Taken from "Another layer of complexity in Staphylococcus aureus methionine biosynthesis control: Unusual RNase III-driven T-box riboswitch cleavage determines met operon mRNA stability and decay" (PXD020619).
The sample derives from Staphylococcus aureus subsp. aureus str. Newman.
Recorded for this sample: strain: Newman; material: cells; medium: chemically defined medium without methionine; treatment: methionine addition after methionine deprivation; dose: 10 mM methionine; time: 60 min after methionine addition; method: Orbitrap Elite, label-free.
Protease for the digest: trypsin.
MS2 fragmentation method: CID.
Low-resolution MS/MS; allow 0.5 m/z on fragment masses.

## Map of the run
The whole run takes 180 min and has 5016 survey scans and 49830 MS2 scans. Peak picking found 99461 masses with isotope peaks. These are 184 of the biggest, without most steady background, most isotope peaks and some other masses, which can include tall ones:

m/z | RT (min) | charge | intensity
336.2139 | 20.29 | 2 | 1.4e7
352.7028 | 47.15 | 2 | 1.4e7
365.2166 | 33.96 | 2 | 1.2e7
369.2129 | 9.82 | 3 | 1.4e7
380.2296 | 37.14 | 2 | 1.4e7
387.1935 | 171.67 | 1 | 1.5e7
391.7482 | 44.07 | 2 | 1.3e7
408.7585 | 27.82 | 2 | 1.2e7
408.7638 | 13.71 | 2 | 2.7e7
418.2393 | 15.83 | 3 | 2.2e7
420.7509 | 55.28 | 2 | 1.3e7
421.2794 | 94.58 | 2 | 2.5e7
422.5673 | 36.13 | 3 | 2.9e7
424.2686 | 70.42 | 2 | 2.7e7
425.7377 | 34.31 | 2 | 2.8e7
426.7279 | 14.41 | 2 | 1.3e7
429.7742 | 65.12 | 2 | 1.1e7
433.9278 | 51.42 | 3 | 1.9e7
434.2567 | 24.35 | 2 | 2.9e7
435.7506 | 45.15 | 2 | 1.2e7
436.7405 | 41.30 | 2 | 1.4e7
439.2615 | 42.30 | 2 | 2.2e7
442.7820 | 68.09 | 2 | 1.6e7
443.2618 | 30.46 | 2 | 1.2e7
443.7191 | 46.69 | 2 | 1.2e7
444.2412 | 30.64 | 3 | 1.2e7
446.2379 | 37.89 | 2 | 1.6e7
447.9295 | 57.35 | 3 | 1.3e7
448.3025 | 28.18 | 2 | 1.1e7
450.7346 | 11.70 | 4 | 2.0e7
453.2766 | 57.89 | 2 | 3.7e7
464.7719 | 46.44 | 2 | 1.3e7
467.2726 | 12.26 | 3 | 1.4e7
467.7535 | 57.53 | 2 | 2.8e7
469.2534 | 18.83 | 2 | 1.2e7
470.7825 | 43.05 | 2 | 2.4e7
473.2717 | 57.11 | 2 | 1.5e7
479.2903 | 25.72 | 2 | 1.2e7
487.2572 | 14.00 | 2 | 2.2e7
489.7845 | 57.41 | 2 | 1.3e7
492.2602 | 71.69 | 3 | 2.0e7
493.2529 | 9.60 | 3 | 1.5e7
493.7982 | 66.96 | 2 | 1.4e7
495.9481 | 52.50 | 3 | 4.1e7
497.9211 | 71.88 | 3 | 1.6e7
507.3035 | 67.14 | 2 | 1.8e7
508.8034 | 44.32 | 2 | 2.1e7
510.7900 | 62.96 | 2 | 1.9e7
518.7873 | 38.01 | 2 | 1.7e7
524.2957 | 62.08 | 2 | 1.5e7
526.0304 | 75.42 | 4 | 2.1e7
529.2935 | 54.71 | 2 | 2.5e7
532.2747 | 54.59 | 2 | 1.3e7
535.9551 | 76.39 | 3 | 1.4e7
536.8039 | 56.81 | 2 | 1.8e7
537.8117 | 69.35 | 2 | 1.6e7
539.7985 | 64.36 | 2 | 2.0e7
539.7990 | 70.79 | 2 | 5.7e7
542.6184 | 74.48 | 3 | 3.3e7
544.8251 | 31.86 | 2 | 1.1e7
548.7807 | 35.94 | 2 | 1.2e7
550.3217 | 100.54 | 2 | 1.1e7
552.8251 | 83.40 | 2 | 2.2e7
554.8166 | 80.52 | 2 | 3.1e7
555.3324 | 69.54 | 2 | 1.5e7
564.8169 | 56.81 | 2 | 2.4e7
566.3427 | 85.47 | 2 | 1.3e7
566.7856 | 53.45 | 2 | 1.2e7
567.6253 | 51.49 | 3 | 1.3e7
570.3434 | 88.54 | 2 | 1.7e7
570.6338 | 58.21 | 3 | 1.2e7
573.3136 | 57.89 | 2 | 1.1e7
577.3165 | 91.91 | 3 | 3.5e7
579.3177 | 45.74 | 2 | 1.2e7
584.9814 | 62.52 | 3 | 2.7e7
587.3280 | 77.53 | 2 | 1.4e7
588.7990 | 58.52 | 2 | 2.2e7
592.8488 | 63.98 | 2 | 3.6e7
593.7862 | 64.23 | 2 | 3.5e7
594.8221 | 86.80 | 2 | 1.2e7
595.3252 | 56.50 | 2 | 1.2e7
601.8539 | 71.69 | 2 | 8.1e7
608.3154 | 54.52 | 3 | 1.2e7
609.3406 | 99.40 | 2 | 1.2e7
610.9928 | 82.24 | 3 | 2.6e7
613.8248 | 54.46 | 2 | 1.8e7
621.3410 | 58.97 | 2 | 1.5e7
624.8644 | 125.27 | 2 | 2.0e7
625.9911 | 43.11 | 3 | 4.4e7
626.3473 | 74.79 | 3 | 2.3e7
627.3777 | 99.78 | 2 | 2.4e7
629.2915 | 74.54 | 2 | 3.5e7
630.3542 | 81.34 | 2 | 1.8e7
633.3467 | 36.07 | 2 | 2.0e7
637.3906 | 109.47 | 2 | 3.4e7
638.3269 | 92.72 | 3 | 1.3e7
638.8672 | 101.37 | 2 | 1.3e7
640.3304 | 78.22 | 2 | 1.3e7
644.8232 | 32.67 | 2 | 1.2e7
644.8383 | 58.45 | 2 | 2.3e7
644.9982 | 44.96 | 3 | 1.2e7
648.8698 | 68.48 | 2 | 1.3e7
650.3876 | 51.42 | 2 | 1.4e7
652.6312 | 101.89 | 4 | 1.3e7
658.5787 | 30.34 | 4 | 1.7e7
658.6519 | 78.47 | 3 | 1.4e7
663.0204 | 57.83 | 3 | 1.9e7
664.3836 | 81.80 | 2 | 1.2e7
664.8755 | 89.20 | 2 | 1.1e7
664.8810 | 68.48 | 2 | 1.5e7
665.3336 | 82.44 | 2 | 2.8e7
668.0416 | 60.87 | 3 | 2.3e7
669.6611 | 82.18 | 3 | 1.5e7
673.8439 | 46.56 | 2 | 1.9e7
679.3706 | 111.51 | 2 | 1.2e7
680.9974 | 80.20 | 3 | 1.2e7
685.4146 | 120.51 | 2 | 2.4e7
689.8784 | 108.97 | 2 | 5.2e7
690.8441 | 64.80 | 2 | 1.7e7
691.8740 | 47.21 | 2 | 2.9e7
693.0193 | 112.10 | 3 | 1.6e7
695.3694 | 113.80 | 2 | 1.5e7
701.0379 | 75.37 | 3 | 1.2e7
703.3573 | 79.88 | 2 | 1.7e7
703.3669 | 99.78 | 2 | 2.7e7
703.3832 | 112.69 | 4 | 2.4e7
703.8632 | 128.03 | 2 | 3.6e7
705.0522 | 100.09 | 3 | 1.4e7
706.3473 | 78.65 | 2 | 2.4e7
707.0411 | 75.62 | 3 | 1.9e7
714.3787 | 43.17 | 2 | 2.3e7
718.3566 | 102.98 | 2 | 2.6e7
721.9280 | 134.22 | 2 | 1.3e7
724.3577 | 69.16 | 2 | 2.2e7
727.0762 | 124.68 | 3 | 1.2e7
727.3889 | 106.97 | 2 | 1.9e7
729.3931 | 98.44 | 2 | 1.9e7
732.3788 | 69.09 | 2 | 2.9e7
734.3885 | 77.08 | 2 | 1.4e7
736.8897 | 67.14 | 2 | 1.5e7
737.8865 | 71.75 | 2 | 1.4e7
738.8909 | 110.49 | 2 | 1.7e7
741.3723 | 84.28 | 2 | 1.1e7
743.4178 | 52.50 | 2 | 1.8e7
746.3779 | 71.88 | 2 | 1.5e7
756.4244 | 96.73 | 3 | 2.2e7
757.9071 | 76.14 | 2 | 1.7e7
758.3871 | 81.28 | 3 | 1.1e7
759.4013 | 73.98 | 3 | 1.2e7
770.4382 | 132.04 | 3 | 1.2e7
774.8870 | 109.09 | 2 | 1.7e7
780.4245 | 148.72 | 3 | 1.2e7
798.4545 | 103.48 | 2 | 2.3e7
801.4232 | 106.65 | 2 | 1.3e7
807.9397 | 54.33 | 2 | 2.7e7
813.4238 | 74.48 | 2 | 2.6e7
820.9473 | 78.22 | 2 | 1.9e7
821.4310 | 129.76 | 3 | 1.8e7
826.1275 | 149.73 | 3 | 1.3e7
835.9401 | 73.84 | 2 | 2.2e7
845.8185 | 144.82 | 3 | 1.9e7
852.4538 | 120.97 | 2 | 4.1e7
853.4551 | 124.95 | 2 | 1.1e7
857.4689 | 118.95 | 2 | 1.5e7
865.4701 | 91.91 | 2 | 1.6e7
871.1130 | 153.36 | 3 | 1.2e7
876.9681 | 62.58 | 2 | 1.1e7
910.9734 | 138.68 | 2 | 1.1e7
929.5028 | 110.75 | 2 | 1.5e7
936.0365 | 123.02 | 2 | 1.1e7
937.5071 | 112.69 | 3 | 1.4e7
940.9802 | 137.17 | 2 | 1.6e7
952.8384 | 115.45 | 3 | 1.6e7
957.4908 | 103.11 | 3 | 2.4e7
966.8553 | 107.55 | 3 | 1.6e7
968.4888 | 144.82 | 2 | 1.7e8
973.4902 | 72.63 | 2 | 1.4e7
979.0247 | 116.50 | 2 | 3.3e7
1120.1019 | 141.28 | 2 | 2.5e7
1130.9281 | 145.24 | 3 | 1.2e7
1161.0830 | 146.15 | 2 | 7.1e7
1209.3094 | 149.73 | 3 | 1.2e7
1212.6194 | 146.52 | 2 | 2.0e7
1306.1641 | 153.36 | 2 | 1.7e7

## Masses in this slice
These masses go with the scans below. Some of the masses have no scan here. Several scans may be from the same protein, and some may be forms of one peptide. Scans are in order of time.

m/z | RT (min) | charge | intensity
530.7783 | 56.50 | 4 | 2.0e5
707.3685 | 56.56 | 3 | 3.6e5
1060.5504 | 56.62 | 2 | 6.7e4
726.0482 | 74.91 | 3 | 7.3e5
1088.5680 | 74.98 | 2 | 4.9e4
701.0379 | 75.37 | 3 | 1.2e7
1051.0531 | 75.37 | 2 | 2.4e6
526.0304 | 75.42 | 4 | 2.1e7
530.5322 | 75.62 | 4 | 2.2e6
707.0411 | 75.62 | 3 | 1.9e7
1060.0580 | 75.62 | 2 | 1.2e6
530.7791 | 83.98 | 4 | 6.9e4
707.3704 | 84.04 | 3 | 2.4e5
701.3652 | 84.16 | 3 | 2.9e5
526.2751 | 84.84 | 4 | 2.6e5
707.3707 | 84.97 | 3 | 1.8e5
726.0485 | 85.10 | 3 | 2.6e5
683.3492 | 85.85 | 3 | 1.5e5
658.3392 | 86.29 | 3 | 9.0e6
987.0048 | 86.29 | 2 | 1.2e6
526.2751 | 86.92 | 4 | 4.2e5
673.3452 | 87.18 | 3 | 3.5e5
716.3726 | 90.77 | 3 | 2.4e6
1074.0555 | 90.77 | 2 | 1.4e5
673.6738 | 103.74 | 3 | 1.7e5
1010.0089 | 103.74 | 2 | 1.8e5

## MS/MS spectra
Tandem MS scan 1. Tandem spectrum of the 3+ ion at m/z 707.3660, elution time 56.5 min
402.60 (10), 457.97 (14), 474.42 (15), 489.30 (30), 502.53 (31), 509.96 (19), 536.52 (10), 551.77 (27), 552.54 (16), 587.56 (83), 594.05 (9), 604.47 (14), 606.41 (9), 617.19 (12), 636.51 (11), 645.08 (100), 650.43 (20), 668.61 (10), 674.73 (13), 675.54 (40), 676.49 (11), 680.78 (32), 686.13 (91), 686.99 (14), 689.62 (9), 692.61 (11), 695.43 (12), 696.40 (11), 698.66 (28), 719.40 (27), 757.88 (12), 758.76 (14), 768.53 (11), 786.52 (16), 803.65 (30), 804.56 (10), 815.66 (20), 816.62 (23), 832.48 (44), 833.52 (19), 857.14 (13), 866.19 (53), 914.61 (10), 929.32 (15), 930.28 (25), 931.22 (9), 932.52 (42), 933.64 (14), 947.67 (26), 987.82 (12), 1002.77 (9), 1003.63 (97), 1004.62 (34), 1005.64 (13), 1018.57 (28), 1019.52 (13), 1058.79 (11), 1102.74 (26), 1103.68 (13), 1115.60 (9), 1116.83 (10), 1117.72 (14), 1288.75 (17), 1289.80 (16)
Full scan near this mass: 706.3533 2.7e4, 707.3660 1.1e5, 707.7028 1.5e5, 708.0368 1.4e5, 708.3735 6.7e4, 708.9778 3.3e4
Interpreted peaks: {"y4": 489.30, "y5 +D": 604.47, "y6 +A": 675.54, "y7 +Q": 803.65, "y8 +E": 932.52, "y9 +A": 1003.63, "y9++": 502.53, "y10 +V": 1102.74, "y11++ +A": 587.56, "y12 +N(deam)": 1288.75, "y12++": 645.08, "y15++ +DLI": 815.66, "y16++ +T": 866.19, "y17++ +K": 930.28, "b5": 606.41, "b6 +L": 719.40, "b7 +I": 832.48, "b8 +N(deam)": 947.67, "b8++": 474.42, "b9 +A": 1018.57, "b9++": 509.96, "b10 +V": 1117.72, "b15++": 816.62, "b18++ +LTK": 987.82, "y7-NH3": 786.52, "b12-H2O++": 650.43, "y8-H2O or b17-H2O++": 914.61, "y6 isotope": 676.49, "y7 isotope": 804.56, "b7 isotope": 833.52, "y8 isotope": 933.64, "y9 isotope": 1004.62, "b9 isotope": 1019.52, "y10 isotope": 1103.68, "y12 isotope": 1289.80}
Possible sequences:
1) M(ox)NKTDLIN(deam)AVAEQADLTKK: 98%
From: DNA-binding protein HU (hup, Q99U17)

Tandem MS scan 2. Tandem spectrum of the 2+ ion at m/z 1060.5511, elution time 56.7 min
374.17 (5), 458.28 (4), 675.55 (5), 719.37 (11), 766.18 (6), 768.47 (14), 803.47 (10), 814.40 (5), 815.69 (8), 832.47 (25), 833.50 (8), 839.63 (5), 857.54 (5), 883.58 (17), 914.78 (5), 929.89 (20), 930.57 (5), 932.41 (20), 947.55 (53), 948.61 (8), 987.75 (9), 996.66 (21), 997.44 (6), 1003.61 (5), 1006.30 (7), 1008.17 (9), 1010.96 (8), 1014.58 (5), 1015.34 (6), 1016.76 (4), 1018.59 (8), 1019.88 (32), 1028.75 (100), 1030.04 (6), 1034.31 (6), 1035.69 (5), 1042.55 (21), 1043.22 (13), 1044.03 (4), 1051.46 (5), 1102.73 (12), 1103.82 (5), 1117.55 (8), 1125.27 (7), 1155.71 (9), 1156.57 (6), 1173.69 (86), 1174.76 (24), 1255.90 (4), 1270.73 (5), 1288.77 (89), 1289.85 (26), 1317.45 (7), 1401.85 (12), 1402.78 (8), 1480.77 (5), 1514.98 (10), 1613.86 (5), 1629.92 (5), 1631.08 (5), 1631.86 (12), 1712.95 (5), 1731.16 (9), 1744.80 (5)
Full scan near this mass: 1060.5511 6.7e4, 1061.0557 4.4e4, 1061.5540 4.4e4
The same neutral mass as scan 1, in a different charge state and at about the same time. The peaks in common include scan 1's b10, y6, y7, y8, y9, y10, y12 and y15++.
Interpreted peaks: {"y6": 675.55, "y7 +Q": 803.47, "y8 +E": 932.41, "y9 +A": 1003.61, "y10 +V": 1102.73, "y11 +A": 1173.69, "y12 +N(deam)": 1288.77, "y13 +I": 1401.85, "y14 +L": 1514.98, "y15 +D": 1629.92, "y15++": 815.69, "y16 +T": 1731.16, "b6": 719.37, "b7 +I": 832.47, "b8 +N(deam)": 947.55, "b9 +A": 1018.59, "b10 +V": 1117.55, "b15": 1631.86, "b16 +L": 1744.80, "y11-H2O": 1155.71, "y12-H2O": 1270.73, "y16-H2O": 1712.95, "b7-H2O": 814.40, "b8-NH3": 930.57, "b15-H2O": 1613.86, "b7 isotope": 833.50, "b8 isotope": 948.61, "y10 isotope": 1103.82, "y11-H2O isotope": 1156.57, "y11 isotope": 1174.76, "y12 isotope": 1289.85, "y13 isotope": 1402.78, "y15 isotope": 1631.08}
Possible sequences:
1) M(ox)NKTDLIN(deam)AVAEQADLTKK: 99%
From: DNA-binding protein HU (hup, Q99U17)

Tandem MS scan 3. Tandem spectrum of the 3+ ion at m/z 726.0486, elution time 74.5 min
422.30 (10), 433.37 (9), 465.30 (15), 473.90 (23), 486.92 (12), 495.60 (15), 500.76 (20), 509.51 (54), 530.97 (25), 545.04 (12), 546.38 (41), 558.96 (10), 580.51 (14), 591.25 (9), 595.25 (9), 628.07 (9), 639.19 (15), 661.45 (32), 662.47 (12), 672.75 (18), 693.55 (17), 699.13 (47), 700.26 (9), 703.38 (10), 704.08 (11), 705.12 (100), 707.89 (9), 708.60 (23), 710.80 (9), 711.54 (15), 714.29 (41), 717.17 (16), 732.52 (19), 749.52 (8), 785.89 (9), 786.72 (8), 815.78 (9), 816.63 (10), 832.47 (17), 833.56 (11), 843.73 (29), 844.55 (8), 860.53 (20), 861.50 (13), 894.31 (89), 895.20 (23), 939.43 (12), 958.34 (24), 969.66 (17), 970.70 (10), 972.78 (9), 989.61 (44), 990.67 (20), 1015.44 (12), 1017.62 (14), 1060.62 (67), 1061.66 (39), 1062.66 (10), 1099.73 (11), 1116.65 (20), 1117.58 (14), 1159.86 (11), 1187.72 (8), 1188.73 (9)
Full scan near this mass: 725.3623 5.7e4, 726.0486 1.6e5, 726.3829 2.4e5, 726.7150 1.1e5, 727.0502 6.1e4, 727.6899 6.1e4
Relative to scan 1, this peptide measures about 56.05 Da heavier. The peaks in common include scan 1's b7 and b9++. Shifted by that mass, divided by the ion's charge: that scan's y9++ to 530.97, y15++ to 843.73, y16++ to 894.31, y17++ to 958.34.
Interpreted peaks: {"y3 +TK(cam)K": 433.37, "y4 +L": 546.38, "y5 +D": 661.45, "y6 +A": 732.52, "y7 +Q": 860.53, "y8 +E": 989.61, "y9 +A": 1060.62, "y9++": 530.97, "y10++ +V": 580.51, "y15++": 843.73, "y16++ +T": 894.31, "y17++ +K": 958.34, "b7": 832.47, "b8++ +N": 473.90, "b9 +A": 1017.62, "b9++": 509.51, "b10 +V": 1116.65, "b10++": 558.96, "b11 +A": 1187.72, "y18++ or b18++": 1015.44, "y5 isotope": 662.47, "b7 isotope": 833.56, "y7 isotope": 861.50, "y8 isotope": 990.67, "y9 isotope": 1061.66, "b10 isotope": 1117.58}
Possible sequences:
1) M(ox)NKTDLINAVAEQADLTK(cam)K: 65%
2) M(ox)NKTDLINAVAEQADLTKK(cam): 5%
3) none of these: 30%
These differ only in where the modification sits.
From: DNA-binding protein HU (hup, Q99U17), if the peptide is right

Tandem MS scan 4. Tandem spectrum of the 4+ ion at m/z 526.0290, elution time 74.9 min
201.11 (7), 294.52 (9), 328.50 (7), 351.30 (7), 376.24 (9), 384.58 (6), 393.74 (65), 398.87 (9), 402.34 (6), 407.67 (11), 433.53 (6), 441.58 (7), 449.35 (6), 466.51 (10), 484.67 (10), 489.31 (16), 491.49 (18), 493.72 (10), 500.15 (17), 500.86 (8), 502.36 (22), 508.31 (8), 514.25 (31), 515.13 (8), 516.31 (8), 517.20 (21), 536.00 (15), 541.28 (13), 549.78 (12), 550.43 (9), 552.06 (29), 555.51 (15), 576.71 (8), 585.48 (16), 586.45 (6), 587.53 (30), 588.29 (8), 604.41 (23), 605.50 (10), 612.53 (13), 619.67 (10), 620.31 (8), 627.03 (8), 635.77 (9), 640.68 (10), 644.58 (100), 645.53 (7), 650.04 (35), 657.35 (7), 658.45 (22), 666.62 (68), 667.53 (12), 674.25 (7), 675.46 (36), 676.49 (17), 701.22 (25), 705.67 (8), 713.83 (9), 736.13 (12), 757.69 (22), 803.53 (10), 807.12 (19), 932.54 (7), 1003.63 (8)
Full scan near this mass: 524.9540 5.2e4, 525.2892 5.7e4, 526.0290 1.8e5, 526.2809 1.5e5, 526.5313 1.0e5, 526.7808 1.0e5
Against scan 1, this peptide measures about 18.99 Da lighter. Recurring here: that scan's y5, y6, y7, y8, y9, y9++, y11++ and y12++. Moved by the same mass, divided by the ion's charge: scan 1's b15++ to 807.12.
Interpreted peaks: {"y3 +TKK": 376.24, "y4 +L": 489.31, "y5 +D": 604.41, "y6 +A": 675.46, "y7 +Q": 803.53, "y7++": 402.34, "y8 +E": 932.54, "y9 +A": 1003.63, "y9++": 502.36, "y10++ +V": 552.06, "y11++ +A": 587.53, "y12++ +N": 644.58, "y14++ +LI": 757.69, "b6++": 351.30, "b7++ +I": 407.67, "b10++ +NAV": 549.78, "b11++ +A": 585.48, "b12++ +E": 650.04, "b13++ +Q": 713.83, "b15++ +AD": 807.12, "y6-H2O": 657.35, "y6-NH3": 658.45, "b9-H2O++ or b4": 491.49, "y13++ or b6": 701.22, "y5 isotope": 605.50, "y6 isotope": 676.49}
Possible sequences:
1) M(ox)NKTD(-h2o)LINAVAEQADLTKK: 50%
2) M(ox)NKT(-h2o)DLINAVAEQADLTKK: 35%
These differ only in where the modification sits.
From: DNA-binding protein HU (hup, Q99U17)

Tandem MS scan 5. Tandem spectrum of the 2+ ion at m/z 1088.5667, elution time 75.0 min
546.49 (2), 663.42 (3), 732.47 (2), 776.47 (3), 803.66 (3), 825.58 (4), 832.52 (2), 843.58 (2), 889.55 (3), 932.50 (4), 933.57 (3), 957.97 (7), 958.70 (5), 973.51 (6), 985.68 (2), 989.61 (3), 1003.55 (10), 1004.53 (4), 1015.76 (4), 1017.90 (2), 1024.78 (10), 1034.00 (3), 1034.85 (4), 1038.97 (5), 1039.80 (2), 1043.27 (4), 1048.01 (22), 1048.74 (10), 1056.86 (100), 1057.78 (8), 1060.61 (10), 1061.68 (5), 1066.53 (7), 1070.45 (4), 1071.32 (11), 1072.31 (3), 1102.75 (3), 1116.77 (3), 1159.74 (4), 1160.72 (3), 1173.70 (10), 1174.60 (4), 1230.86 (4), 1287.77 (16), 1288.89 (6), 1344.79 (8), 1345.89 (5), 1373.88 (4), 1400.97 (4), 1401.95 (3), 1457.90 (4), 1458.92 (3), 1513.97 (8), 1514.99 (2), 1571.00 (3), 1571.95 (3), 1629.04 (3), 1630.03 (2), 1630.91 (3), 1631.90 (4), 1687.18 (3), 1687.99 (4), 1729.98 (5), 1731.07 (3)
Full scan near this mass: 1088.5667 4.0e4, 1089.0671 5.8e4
Interpreted peaks: none made
Possible sequences: not identified

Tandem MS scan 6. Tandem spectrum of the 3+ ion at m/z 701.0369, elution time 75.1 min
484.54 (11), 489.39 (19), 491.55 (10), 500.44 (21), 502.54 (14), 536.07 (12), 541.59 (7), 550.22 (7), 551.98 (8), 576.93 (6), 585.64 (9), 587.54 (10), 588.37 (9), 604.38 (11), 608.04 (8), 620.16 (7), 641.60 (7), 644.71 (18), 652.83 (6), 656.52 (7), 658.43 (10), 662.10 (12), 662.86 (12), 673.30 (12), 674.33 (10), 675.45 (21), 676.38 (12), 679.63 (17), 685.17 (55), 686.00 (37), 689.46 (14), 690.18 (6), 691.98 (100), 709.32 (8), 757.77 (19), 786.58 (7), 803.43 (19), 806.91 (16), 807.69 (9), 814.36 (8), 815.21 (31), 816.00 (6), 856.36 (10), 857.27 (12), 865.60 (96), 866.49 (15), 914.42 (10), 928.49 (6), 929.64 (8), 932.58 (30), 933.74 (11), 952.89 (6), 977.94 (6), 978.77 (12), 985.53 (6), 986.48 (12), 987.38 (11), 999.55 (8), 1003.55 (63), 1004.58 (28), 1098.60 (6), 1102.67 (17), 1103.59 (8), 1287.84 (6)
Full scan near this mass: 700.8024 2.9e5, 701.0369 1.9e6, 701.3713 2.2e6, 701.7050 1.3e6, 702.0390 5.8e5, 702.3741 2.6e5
Interpreted peaks: none made
Possible sequences: no peptide assigned

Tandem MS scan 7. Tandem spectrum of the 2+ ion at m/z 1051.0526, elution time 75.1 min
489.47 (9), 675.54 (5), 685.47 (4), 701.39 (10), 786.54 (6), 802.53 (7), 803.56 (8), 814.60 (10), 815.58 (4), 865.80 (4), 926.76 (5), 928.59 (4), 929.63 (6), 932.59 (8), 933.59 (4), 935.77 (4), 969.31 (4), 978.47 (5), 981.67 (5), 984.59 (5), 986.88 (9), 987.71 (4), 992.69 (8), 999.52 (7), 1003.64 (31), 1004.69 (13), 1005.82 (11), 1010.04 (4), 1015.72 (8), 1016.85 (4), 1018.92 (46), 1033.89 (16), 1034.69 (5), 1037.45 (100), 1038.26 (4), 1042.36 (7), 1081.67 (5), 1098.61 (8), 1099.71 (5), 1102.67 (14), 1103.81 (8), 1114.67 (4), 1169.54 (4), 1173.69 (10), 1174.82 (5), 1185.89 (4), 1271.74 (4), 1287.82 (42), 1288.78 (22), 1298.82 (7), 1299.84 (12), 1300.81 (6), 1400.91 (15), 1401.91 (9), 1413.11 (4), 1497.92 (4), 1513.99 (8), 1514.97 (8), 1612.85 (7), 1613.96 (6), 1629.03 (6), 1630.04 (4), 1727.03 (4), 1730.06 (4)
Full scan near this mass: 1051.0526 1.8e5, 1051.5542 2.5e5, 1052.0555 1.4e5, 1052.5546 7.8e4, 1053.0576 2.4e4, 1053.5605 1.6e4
Interpreted peaks: none made
Possible sequences: no reliable match

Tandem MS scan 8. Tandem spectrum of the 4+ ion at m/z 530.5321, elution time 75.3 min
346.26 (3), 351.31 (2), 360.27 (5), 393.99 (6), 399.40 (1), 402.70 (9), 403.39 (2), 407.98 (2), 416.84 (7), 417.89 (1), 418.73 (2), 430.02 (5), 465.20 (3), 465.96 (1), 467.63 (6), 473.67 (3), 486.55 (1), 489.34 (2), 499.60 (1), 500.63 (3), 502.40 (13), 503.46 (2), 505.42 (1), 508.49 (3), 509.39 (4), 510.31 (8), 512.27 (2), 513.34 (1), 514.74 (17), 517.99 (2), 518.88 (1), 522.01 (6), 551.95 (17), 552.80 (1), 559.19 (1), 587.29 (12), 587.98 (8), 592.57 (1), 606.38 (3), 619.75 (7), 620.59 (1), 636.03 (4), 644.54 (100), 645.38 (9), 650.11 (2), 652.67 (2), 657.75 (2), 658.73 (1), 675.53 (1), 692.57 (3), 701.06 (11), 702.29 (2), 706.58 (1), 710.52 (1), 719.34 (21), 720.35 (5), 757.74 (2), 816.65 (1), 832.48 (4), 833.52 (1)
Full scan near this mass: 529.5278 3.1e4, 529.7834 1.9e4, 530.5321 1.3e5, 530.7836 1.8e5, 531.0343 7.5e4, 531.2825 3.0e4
Relative to scan 1, this peptide measures about 0.98 Da lighter. Shared peaks include that scan's b5, b6, b7 and y9++.
Interpreted peaks: {"y7++": 402.70, "y9++ +AE": 502.40, "y10++ +V": 551.95, "y12++ +NA": 644.54, "y13++ +I": 701.06, "b5": 606.38, "b6 +L": 719.34, "b7 +I": 832.48, "b9++ +NA": 509.39, "y11++ or y5-NH3": 587.29, "b6 isotope": 720.35, "b7 isotope": 833.52}
Possible sequences:
1) M(ox)NKTDLINAVAEQADLTKK: 99%
From: DNA-binding protein HU (hup, Q99U17)

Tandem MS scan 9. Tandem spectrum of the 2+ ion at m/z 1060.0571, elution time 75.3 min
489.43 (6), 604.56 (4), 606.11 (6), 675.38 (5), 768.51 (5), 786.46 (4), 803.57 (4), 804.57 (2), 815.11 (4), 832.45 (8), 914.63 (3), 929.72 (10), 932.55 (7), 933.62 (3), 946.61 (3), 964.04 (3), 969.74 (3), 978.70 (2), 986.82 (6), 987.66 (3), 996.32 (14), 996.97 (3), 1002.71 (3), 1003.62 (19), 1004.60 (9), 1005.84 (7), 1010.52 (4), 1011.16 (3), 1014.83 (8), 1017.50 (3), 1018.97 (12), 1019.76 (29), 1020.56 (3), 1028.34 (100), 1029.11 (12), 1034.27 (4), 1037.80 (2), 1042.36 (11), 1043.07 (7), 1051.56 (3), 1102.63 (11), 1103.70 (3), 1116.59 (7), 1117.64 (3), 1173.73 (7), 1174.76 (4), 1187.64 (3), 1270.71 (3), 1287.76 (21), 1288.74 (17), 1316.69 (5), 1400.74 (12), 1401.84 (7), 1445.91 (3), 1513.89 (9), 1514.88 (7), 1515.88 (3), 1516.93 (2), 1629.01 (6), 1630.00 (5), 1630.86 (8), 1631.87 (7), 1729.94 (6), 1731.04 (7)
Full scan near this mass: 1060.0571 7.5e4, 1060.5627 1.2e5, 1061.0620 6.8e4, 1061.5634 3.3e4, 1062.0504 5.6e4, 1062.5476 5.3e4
Against scan 1, this peptide measures about 0.98 Da lighter. The peaks in common include that scan's b7, y4, y6, y7, y8, y9 and y10.
Interpreted peaks: {"y4": 489.43, "y6 +AD": 675.38, "y7 +Q": 803.57, "y8 +E": 932.55, "y9 +A": 1003.62, "y10 +V": 1102.63, "y11 +A": 1173.73, "y12 +N": 1287.76, "y13 +I": 1400.74, "y14 +L": 1513.89, "y15 +D": 1629.01, "y15++": 815.11, "y16 +T": 1729.94, "y17++ +K": 929.72, "b7": 832.45, "b8 +N": 946.61, "b9 +A": 1017.50, "b10 +V": 1116.59, "b11 +A": 1187.64, "b12 +E": 1316.69, "b15 +QAD": 1630.86, "y7-NH3": 786.46, "y12-NH3": 1270.71, "y8 isotope": 933.62, "y9 isotope": 1004.60, "y10 isotope": 1103.70, "b10 isotope": 1117.64, "y11 isotope": 1174.76, "y12 isotope": 1288.74, "y13 isotope": 1401.84, "y14 isotope": 1514.88, "y15 isotope": 1630.00, "b15 isotope": 1631.87, "y16 isotope": 1731.04}
Possible sequences:
1) M(ox)NKTDLINAVAEQADLTKK: 99%
From: DNA-binding protein HU (hup, Q99U17)

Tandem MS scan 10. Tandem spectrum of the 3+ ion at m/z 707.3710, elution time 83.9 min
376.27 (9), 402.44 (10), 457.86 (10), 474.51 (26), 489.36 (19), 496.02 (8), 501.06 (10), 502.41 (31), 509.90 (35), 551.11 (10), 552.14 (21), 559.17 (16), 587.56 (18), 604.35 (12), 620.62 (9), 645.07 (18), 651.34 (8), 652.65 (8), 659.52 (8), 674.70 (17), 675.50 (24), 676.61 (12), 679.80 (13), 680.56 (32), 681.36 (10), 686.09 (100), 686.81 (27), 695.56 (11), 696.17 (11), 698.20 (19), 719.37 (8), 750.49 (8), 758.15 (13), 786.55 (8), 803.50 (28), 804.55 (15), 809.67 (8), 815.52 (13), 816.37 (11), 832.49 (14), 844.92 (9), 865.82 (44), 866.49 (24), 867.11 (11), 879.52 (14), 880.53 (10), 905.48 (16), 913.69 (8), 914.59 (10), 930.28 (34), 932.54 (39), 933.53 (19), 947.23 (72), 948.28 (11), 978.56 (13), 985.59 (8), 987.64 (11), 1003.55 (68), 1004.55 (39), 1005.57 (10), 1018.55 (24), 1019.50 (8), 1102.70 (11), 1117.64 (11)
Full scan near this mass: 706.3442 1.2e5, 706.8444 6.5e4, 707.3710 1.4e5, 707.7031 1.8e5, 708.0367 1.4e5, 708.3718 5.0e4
Same neutral mass as scan 2, in a different charge state, but 27 min later. Recurring here: that scan's b7, b9, b10, y6, y7, y8, y9 and y10.
Interpreted peaks: {"y3 +TKK": 376.27, "y4 +L": 489.36, "y5 +D": 604.35, "y6 +A": 675.50, "y7 +Q": 803.50, "y7++": 402.44, "y8 +E": 932.54, "y9 +A": 1003.55, "y9++": 502.41, "y10 +V": 1102.70, "y10++": 552.14, "y11++ +A": 587.56, "y12++ +N(deam)": 645.07, "y14++ +LI": 758.15, "y16++ +TD": 865.82, "y17++ +K": 930.28, "b6": 719.37, "b7 +I": 832.49, "b9 +N(deam)A": 1018.55, "b9++": 509.90, "b10 +V": 1117.64, "b12++ +AE": 659.52, "y9-H2O": 985.59, "y15++ or b7-NH3": 815.52, "b17-H2O++ or y8-H2O": 914.59, "y6 isotope": 676.61, "y7 isotope": 804.55, "y8 isotope": 933.53, "y9 isotope": 1004.55, "b9 isotope": 1019.50}
Possible sequences:
1) M(ox)NKTDLIN(deam)AVAEQADLTKK: 98%
From: DNA-binding protein HU (hup, Q99U17)

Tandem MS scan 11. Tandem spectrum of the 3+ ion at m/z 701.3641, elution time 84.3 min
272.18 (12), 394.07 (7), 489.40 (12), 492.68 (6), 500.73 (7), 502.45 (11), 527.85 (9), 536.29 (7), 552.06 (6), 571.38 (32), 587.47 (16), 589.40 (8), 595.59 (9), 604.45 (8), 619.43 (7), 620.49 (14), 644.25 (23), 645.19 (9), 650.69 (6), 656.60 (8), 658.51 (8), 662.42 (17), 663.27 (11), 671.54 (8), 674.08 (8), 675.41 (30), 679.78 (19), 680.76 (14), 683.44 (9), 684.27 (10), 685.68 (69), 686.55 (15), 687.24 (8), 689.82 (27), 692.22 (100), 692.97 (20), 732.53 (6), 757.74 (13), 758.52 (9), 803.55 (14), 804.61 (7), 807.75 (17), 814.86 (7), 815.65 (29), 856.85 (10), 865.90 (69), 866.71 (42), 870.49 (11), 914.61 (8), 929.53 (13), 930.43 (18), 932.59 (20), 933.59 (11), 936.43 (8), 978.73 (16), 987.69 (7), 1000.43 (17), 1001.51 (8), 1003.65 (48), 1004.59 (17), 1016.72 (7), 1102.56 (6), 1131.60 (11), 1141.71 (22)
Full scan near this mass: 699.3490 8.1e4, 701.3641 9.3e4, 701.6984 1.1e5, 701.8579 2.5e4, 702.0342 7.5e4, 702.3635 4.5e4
Compared with scan 8, the neutral mass is about 17.03 Da lighter. Shared peaks include that scan's y9++ and y10++. Shifted by that mass, divided by the ion's charge: scan 8's b5 to 589.40, b9++ to 500.73.
Interpreted peaks: {"y4": 489.40, "y5 +D": 604.45, "y6 +A": 675.41, "y7 +Q": 803.55, "y8 +E": 932.59, "y9 +A": 1003.65, "y9++": 502.45, "y10 +V": 1102.56, "y10++": 552.06, "y14++": 757.74, "y16++ +TD": 865.90, "b5": 589.40, "b8 +LIN": 929.53, "b9 +A": 1000.43, "b9++": 500.73, "b15++": 807.75, "b18++ +LTK": 978.73, "y6-NH3": 658.51, "b5-H2O or y16-H2O+++": 571.38, "y11++ or y5-NH3": 587.47, "y7 isotope": 804.61, "y8 isotope": 933.59, "b9 isotope": 1001.51, "y9 isotope": 1004.59}
Possible sequences:
1) M(ox)N(-nh3)KTDLINAVAEQADLTKK: 70%
2) none of these: 30%
From: DNA-binding protein HU (hup, Q99U17), if the peptide is right

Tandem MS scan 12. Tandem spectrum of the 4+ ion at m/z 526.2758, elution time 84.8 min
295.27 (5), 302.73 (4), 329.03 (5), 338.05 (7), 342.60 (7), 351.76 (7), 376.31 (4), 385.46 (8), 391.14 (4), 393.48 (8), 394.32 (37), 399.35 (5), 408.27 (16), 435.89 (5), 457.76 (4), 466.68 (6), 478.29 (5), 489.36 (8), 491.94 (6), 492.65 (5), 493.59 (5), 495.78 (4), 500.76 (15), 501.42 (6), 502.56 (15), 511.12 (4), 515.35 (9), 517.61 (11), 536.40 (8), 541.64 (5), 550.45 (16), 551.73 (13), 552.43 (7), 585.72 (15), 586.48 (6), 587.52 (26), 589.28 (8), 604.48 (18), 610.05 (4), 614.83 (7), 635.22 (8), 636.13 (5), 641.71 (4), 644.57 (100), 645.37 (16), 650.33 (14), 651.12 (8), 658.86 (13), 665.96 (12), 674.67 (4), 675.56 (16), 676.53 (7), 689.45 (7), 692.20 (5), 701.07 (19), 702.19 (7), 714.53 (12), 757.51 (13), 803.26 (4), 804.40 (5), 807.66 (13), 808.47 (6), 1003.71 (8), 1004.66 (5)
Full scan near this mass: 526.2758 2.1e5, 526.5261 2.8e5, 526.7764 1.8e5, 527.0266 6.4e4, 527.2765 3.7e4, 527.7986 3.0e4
Compared with scan 8, this peptide measures about 17.03 Da lighter. Shared peaks include scan 8's y9++, y10++, y12++ and y13++. Moved by the same mass, divided by the ion's charge: scan 8's b5 to 589.28, b9++ to 500.76.
Interpreted peaks: {"y3 +TKK": 376.31, "y4 +L": 489.36, "y5 +D": 604.48, "y6 +A": 675.56, "y9 +AEQ": 1003.71, "y9++": 502.56, "y10++ +V": 551.73, "y12++ +NA": 644.57, "y13++ +I": 701.07, "y14++ +L": 757.51, "b5": 589.28, "b7++ +LI": 408.27, "b9++ +NA": 500.76, "b10++ +V": 550.45, "b11++ +A": 585.72, "b12++ +E": 650.33, "b13++ +Q": 714.53, "b15++ +AD": 807.66, "y11++ or y5-NH3": 587.52, "y6 isotope": 676.53, "y9 isotope": 1004.66}
Possible sequences:
1) M(ox)N(-nh3)KTDLINAVAEQADLTKK: 70%
2) none of these: 30%
From: DNA-binding protein HU (hup, Q99U17), if the peptide is right

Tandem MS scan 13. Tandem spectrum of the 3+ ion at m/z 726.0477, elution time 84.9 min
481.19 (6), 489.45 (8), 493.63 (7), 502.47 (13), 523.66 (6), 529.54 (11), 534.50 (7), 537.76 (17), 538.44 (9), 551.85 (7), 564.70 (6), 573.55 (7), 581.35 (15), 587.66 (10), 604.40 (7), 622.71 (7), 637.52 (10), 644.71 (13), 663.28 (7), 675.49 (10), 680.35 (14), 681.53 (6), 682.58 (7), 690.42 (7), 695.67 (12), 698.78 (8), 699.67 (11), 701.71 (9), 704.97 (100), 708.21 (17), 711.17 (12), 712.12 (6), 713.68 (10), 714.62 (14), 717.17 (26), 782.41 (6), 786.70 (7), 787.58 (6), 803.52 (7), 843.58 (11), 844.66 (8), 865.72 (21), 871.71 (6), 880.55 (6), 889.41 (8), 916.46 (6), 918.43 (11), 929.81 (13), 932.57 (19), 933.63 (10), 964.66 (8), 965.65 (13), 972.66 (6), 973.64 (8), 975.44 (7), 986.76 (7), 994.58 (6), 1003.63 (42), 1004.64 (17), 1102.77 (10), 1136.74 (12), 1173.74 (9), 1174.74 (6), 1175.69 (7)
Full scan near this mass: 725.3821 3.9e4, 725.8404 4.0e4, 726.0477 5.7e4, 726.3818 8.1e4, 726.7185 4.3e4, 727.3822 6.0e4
Against scan 9, the neutral mass is about 57.02 Da heavier. The peaks in common include that scan's y4, y6, y7, y8, y10 and y17++. Moved by the same mass: that scan's b7 to 889.41.
Interpreted peaks: {"y4": 489.45, "y5 +D": 604.40, "y6 +A": 675.49, "y7 +Q": 803.52, "y8 +E": 932.57, "y10 +VA": 1102.77, "y10++": 551.85, "y12++ +NA": 644.71, "y16++": 865.72, "y17++ +K": 929.81, "b5": 663.28, "b7 +LI": 889.41, "y9++ or b8++": 502.47, "y11++ or b10++": 587.66, "y9 or b8": 1003.63, "y11 or b10": 1173.74, "y8 isotope": 933.63}
Possible sequences:
1) (cam)-M(ox)NKTDLINAVAEQADLTKK: 70%
2) none of these: 30%
From: DNA-binding protein HU (hup, Q99U17), if the peptide is right

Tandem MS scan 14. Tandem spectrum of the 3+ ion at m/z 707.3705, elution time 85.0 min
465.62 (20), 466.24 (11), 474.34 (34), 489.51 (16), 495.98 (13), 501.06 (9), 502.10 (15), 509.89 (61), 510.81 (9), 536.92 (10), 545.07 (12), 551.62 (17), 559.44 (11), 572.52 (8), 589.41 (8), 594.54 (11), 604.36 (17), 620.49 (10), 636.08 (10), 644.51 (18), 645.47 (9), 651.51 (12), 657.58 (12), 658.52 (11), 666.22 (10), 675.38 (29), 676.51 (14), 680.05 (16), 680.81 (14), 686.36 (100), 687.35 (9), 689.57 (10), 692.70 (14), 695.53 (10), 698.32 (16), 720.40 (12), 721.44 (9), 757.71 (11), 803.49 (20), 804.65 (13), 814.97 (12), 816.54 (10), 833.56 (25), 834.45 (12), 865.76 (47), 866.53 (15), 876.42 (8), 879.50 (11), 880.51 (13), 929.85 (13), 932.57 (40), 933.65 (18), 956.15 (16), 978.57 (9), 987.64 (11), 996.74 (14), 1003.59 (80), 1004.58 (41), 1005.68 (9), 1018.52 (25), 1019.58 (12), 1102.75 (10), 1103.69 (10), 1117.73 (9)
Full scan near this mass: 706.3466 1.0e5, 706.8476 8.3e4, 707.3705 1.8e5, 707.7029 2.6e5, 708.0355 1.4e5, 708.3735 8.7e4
Same precursor as scan 10. A modification may sit on another residue here, which would move the fragments between the two sites. The peaks in common include that scan's y4, y5, y6, y7, y8, y9, y14++ and y16++.
Interpreted peaks: {"y4": 489.51, "y5 +D": 604.36, "y6 +A": 675.38, "y7 +Q": 803.49, "y8 +E": 932.57, "y9 +A": 1003.59, "y12++ +NAV": 644.51, "y14++ +LI": 757.71, "y15++ +D": 814.97, "y16++ +T": 865.76, "b6": 720.40, "b8++ +IN": 474.34, "b9 +A": 1018.52, "b9++": 509.89, "b10++ +V": 559.44, "b15++": 816.54, "y6 isotope": 676.51, "y7 isotope": 804.65, "y8 isotope": 933.65, "y9 isotope": 1004.58, "b9 isotope": 1019.58}
Possible sequences:
1) M(ox)N(deam)KTDLINAVAEQADLTKK: 90%
From: DNA-binding protein HU (hup, Q99U17)

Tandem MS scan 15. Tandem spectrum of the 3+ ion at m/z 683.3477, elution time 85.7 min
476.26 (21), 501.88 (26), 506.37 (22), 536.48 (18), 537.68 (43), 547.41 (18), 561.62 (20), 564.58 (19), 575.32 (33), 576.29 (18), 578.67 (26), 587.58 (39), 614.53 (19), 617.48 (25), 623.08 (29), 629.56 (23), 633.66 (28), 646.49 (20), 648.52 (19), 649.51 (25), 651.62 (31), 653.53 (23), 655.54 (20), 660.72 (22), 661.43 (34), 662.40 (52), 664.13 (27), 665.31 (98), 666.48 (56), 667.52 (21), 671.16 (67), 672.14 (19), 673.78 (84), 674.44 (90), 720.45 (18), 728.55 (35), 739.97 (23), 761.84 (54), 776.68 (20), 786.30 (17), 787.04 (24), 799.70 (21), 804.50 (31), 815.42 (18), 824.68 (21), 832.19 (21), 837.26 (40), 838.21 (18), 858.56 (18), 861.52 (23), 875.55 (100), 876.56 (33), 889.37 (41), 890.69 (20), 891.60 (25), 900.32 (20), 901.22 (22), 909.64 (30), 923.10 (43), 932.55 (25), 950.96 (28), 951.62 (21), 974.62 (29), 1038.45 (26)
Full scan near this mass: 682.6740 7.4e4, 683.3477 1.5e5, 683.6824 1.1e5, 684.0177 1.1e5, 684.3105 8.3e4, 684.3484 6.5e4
Interpreted peaks: {"y4": 476.26, "y5 +A": 547.41, "y7 +EQ": 804.50, "y8 +A": 875.55, "y9 +V": 974.62, "b7": 889.37, "b9++ +NA": 537.68, "b10++ +V": 587.58, "b11++ +A": 623.08, "b14++ +EQA": 787.04, "b16++ +DL": 901.22, "b17++ +T": 951.62, "y8 isotope": 876.56}
Possible sequences:
1) (cam)-M(ox)NKTDLINAVAEQADLTK: 50%
2) M(ox)NK(cam)TDLINAVAEQADLTK: 15%
3) M(ox)NKTD(cam)LINAVAEQADLTK: 5%
4) none of these: 30%
These differ only in where the modification sits.
From: DNA-binding protein HU (hup, Q99U17), if the peptide is right

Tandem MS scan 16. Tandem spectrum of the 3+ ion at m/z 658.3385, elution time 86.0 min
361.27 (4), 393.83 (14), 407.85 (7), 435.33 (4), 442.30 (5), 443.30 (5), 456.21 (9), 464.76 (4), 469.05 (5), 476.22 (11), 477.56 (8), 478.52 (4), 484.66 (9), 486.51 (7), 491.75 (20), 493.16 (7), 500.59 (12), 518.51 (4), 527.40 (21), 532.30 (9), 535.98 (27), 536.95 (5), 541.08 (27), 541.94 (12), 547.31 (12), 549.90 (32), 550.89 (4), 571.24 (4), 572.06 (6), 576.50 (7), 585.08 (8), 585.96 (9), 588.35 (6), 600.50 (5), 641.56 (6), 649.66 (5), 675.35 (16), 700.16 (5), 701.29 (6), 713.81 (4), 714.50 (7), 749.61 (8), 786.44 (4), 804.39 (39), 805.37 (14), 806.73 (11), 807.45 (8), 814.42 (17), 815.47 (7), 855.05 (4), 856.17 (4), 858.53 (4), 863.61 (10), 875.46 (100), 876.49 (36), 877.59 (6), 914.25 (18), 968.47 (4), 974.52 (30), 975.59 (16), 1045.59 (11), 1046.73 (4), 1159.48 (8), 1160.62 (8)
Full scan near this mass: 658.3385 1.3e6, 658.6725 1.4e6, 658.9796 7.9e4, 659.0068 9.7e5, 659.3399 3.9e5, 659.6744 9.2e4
Interpreted peaks: {"y3 +LTK": 361.27, "y4 +D": 476.22, "y5 +A": 547.31, "y6 +Q": 675.35, "y7 +E": 804.39, "y8 +A": 875.46, "y9 +V": 974.52, "y10 +A": 1045.59, "y11 +N": 1159.48, "b5": 588.35, "b6 +L": 701.29, "b7 +I": 814.42, "b7++": 407.85, "b8++ +N": 464.76, "b9++ +A": 500.59, "b10++ +V": 549.90, "b13++ +AEQ": 713.81, "b14++ +A": 749.61, "b15++ +D": 806.73, "b16++ +L": 863.61, "b17++ +T": 914.25, "b4-NH3": 456.21, "y7 isotope": 805.37, "b7 isotope": 815.47, "y8 isotope": 876.49, "y9 isotope": 975.59, "y10 isotope": 1046.73, "y11 isotope": 1160.62}
Possible sequences:
1) M(ox)NKT(-h2o)DLINAVAEQADLTK: 45%
2) M(ox)NKTD(-h2o)LINAVAEQADLTK: 45%
3) none of these: 10%
These differ only in where the modification sits.
From: DNA-binding protein HU (hup, Q99U17)

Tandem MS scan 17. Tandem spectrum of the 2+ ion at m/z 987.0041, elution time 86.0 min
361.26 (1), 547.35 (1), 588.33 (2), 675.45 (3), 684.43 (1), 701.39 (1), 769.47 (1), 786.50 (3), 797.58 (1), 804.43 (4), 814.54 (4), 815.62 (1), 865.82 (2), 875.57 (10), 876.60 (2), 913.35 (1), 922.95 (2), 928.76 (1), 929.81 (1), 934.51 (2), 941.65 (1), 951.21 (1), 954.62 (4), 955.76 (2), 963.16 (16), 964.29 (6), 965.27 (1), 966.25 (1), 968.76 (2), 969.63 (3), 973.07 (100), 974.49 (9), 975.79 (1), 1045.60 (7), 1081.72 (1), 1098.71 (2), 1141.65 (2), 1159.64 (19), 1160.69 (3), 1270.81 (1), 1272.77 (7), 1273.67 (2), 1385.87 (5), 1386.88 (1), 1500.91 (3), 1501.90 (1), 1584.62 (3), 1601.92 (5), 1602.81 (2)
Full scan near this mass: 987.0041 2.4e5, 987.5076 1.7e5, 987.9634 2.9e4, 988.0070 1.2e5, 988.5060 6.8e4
Interpreted peaks: none made
Possible sequences: no peptide assigned

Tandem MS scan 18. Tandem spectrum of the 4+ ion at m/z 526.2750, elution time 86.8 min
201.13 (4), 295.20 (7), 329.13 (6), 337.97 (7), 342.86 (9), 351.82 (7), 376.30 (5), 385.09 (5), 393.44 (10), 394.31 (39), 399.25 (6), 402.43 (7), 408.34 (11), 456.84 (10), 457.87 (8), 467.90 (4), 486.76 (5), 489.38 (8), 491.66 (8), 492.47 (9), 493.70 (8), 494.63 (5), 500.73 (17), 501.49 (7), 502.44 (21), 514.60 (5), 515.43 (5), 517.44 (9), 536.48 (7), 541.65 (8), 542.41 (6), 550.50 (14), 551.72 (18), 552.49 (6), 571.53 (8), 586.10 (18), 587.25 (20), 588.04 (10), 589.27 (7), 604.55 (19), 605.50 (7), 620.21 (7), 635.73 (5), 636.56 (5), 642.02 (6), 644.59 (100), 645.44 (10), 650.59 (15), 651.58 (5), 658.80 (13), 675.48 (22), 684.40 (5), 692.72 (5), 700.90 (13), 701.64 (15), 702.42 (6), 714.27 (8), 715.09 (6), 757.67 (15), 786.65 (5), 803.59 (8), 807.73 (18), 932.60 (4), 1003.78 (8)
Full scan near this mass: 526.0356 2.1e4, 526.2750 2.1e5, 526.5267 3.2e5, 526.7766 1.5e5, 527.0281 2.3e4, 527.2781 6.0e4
Compared with scan 8, the neutral mass is about 17.03 Da lighter. Shared peaks include that scan's y9++, y10++, y12++ and y13++. Moved by the same mass, divided by the ion's charge: that scan's b9++ to 500.73.
Interpreted peaks: {"y3 +TKK": 376.30, "y4 +L": 489.38, "y5 +D": 604.55, "y6 +A": 675.48, "y7 +Q": 803.59, "y8 +E": 932.60, "y9 +A": 1003.78, "y9++": 502.44, "y10++ +V": 551.72, "y12++ +NA": 644.59, "y13++ +I": 700.90, "y14++ +L": 757.67, "b7++": 408.34, "b9++ +NA": 500.73, "b10++ +V": 550.50, "b11++ +A": 586.10, "b12++ +E": 650.59, "b15++ +QAD": 807.73, "b6-H2O": 684.40, "y11++ or y5-NH3": 587.25, "y5 isotope": 605.50}
Possible sequences:
1) M(ox)N(-nh3)KTDLINAVAEQADLTKK: 85%
2) none of these: 15%
From: DNA-binding protein HU (hup, Q99U17)

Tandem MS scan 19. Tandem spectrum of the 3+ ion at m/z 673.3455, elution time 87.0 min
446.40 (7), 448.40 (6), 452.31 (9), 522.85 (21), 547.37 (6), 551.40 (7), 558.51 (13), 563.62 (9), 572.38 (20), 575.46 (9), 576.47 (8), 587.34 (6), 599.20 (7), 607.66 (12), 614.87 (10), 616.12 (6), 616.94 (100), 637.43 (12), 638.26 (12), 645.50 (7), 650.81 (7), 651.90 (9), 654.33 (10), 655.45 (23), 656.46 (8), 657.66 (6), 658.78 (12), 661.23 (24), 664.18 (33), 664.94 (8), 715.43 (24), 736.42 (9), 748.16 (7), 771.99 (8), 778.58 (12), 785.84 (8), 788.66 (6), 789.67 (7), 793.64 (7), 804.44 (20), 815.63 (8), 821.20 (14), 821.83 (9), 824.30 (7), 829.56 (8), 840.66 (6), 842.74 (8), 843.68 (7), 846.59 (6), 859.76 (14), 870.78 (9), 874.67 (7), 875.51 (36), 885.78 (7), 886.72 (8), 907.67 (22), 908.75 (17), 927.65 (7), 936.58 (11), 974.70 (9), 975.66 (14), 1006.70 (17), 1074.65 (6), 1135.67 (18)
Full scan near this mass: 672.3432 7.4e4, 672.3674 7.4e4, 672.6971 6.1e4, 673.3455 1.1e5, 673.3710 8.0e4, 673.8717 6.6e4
Interpreted peaks: {"y5": 547.37, "y7 +EQ": 804.44, "y8 +A": 875.51, "y9 +V": 974.70, "b9++": 522.85, "b10++ +V": 572.38, "b13++ +AEQ": 736.42, "b14++ +A": 771.99, "b15++ +D": 829.56, "b17++ +LT": 936.58, "b12-NH3++": 664.18}
Possible sequences:
1) (cam)-MNKTDLVNAVAEQADLTK: 50%
2) MNK(cam)TDLVNAVAEQADLTK: 15%
3) none of these: 35%
These differ only in where the modification sits.
From: a variant or close relative of DNA-binding protein HU (hup, Q99U17), if the peptide is right

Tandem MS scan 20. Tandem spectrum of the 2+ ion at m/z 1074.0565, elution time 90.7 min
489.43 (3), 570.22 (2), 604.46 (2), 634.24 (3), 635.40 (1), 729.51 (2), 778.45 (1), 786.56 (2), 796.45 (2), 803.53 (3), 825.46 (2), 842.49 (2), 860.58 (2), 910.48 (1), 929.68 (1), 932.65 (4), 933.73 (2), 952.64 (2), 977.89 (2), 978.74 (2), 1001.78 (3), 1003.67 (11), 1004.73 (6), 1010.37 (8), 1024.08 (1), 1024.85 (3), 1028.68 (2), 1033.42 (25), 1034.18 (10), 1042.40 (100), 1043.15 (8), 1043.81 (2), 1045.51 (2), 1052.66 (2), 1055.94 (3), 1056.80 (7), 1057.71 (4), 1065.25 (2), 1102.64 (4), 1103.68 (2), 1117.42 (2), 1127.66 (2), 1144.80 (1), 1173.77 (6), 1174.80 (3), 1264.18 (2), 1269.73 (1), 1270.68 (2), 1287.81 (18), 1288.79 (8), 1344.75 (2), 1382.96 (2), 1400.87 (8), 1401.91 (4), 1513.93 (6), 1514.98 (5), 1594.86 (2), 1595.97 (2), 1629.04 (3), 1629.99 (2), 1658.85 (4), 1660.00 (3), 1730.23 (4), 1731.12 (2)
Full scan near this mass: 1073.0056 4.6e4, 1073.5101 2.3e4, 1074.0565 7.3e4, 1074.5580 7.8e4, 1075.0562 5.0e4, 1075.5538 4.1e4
Interpreted peaks: {"y4": 489.43, "y5 +D": 604.46, "y7 +QA": 803.53, "y8 +E": 932.65, "y9 +A": 1003.67, "y10 +V": 1102.64, "y11 +A": 1173.77, "y12 +N": 1287.81, "b9": 1045.51, "b12 +VAE": 1344.75, "b15 +QAD": 1658.85, "y7-NH3": 786.56, "b7-H2O": 842.49, "b10-NH3": 1127.66, "y8 isotope": 933.73, "y9 isotope": 1004.73, "y10 isotope": 1103.68, "y11 isotope": 1174.80, "y12 isotope": 1288.79, "b15 isotope": 1660.00}
Possible sequences:
1) (ac)-M(ox)NKTDLVNAVAEQADLTKK: 90%
From: a variant or close relative of DNA-binding protein HU (hup, Q99U17)

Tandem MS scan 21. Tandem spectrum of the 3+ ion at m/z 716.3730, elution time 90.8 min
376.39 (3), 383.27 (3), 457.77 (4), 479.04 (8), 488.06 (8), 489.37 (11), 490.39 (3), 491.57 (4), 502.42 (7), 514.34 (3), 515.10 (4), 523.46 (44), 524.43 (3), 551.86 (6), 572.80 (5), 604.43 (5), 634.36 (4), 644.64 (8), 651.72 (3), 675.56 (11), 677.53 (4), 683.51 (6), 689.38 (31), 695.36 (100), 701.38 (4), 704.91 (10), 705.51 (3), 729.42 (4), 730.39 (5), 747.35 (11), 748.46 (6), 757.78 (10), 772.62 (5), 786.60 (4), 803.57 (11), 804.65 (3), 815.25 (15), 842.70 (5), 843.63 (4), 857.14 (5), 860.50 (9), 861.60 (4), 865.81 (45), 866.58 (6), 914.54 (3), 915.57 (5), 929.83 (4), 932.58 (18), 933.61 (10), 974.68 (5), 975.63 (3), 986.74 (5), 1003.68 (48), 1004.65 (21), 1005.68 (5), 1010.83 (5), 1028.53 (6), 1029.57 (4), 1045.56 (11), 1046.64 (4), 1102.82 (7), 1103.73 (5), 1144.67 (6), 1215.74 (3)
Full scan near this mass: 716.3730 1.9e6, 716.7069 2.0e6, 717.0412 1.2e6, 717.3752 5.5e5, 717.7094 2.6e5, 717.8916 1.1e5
Same neutral mass as scan 20, at another charge and at about the same time. The peaks in common include that scan's b9, y4, y5, y7, y8, y9 and y10.
Interpreted peaks: {"y3 +TKK": 376.39, "y4 +L": 489.37, "y5 +D": 604.43, "y6 +A": 675.56, "y7 +Q": 803.57, "y8 +E": 932.58, "y9 +A": 1003.68, "y9++": 502.42, "y10 +V": 1102.82, "y10++": 551.86, "b7": 860.50, "b8 +N": 974.68, "b9 +A": 1045.56, "b9++": 523.46, "b10 +V": 1144.67, "b11 +A": 1215.74, "b14++ +EQA": 772.62, "y8-H2O": 914.54, "y8-NH3": 915.57, "y4 isotope": 490.39, "y7 isotope": 804.65, "b7 isotope": 861.60, "y8 isotope": 933.61, "b8 isotope": 975.63, "y9 isotope": 1004.65, "b9 isotope": 1046.64, "y10 isotope": 1103.73}
Possible sequences:
1) (ac)-M(ox)NKTDLVNAVAEQADLTKK: 98%
From: a variant or close relative of DNA-binding protein HU (hup, Q99U17)

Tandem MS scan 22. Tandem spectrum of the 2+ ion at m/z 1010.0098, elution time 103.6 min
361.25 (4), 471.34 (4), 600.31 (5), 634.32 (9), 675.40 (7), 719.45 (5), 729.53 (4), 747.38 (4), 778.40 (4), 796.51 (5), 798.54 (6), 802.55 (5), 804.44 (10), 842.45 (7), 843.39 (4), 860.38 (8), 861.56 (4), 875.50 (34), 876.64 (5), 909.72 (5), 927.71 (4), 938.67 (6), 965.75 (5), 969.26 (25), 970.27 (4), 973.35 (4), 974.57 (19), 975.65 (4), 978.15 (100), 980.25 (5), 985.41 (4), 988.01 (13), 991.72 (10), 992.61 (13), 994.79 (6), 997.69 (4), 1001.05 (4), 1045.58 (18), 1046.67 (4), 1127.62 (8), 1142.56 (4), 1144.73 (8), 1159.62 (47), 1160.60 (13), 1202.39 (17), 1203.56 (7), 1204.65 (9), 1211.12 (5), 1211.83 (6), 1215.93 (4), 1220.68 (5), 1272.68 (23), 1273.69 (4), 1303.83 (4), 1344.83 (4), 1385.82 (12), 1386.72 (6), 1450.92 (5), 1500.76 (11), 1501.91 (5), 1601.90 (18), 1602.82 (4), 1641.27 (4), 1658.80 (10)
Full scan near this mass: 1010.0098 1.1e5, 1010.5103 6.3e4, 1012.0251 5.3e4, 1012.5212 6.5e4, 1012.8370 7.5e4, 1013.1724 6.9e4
Compared with scan 21, this peptide measures about 128.09 Da lighter. Shared peaks include scan 21's b7 and b10. Moved by the same mass: that scan's y4 to 361.25 (y3 here), y7 to 675.40 (y6 here), y8 to 804.44 (y7 here), y9 to 875.50 (y8 here).
Interpreted peaks: {"y3 +LTK": 361.25, "y6 +QAD": 675.40, "y7 +E": 804.44, "y8 +A": 875.50, "y11 +NAV": 1159.62, "b7": 860.38, "b10 +NAV": 1144.73, "b12 +AE": 1344.83, "b15 +QAD": 1658.80, "y11-NH3": 1142.56, "b7-H2O": 842.45, "b10-NH3": 1127.62, "y9 or b8": 974.57, "y10 or b9": 1045.58, "prec-H2O++": 1001.05, "b7 isotope": 861.56, "y8 isotope": 876.64, "y11 isotope": 1160.60}
Possible sequences:
1) (ac)-M(ox)NKTDLVNAVAEQADLTK: 85%
2) none of these: 15%
From: a variant or close relative of DNA-binding protein HU (hup, Q99U17)

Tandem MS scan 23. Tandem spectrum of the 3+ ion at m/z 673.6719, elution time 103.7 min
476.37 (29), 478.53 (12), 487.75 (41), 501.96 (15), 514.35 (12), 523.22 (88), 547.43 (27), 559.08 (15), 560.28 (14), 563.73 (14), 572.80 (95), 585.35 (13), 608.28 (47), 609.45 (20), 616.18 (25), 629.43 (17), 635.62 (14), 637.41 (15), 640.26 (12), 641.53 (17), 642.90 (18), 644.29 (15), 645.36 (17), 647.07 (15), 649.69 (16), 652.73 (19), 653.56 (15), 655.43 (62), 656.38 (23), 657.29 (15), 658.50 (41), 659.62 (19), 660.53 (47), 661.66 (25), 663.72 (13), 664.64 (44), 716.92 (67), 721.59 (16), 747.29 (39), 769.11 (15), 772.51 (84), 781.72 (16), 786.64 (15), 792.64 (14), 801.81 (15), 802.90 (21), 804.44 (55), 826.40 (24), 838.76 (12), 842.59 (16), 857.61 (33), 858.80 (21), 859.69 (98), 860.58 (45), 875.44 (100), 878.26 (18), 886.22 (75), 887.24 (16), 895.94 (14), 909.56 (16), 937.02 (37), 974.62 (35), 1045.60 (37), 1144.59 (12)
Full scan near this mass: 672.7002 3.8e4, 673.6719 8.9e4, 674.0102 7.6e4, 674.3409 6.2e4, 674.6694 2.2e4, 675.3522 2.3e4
Same neutral mass as scan 22, at another charge and at about the same time. Recurring here: that scan's b10, y7 and y8.
Interpreted peaks: {"y4": 476.37, "y5 +A": 547.43, "y7 +EQ": 804.44, "y8 +A": 875.44, "y9 +V": 974.62, "b10": 1144.59, "b11++ +A": 608.28, "b14++ +EQA": 772.51, "b17++ +DLT": 937.02, "y9++ or b8++": 487.75, "b9-H2O++ or y10-H2O++": 514.35, "b9++ or y10++": 523.22, "b10++ or y16+++": 572.80, "y10 or b9": 1045.60}
Possible sequences:
1) (ac)-M(ox)NKTDLVNAVAEQADLTK: 95%
From: a variant or close relative of DNA-binding protein HU (hup, Q99U17)

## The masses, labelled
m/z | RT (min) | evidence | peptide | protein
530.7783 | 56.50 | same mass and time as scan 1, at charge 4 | M(ox)NKTDLIN(deam)AVAEQADLTKK | hup
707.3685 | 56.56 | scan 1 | M(ox)NKTDLIN(deam)AVAEQADLTKK | hup
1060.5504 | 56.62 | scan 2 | M(ox)NKTDLIN(deam)AVAEQADLTKK | hup
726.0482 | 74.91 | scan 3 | M(ox)NKTDLINAVAEQADLTK(cam)K (uncertain) | hup, if the peptide is right
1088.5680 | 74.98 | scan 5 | no label | -
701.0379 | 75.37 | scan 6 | no label | -
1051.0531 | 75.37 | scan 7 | no label | -
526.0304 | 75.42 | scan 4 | M(ox)NKTD(-h2o)LINAVAEQADLTKK (site uncertain) | hup
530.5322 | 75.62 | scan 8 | M(ox)NKTDLINAVAEQADLTKK | hup
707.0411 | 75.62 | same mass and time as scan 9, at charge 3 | M(ox)NKTDLINAVAEQADLTKK | hup
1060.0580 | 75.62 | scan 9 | M(ox)NKTDLINAVAEQADLTKK | hup
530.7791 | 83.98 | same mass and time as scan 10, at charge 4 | M(ox)NKTDLIN(deam)AVAEQADLTKK | hup
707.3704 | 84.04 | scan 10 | M(ox)NKTDLIN(deam)AVAEQADLTKK | hup
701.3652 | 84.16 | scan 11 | M(ox)N(-nh3)KTDLINAVAEQADLTKK (uncertain) | hup, if the peptide is right
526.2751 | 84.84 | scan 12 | M(ox)N(-nh3)KTDLINAVAEQADLTKK (uncertain) | hup, if the peptide is right
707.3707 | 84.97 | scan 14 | M(ox)N(deam)KTDLINAVAEQADLTKK | hup
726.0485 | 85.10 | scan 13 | (cam)-M(ox)NKTDLINAVAEQADLTKK (uncertain) | hup, if the peptide is right
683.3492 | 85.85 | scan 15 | (cam)-M(ox)NKTDLINAVAEQADLTK (uncertain) | hup, if the peptide is right
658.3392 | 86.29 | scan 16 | M(ox)NKT(-h2o)DLINAVAEQADLTK (site uncertain) | hup
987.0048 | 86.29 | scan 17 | no label | -
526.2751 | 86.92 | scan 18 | M(ox)N(-nh3)KTDLINAVAEQADLTKK | hup
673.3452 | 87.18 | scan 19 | (cam)-MNKTDLVNAVAEQADLTK (uncertain) | a variant or close relative of hup, if the peptide is right
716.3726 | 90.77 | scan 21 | (ac)-M(ox)NKTDLVNAVAEQADLTKK | a variant or close relative of hup
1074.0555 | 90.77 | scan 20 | (ac)-M(ox)NKTDLVNAVAEQADLTKK | a variant or close relative of hup
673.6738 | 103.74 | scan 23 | (ac)-M(ox)NKTDLVNAVAEQADLTK | a variant or close relative of hup
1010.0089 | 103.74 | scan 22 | (ac)-M(ox)NKTDLVNAVAEQADLTK | a variant or close relative of hup

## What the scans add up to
- Scans 1, 2, 4, 8, 9, 10, 14, 16, 18, 20, 21, 22 and 23: 4 peptides of DNA-binding protein HU (hup, Q99U17) or of its close relatives. Scans 3, 11, 12, 13, 15 and 19 may belong here too.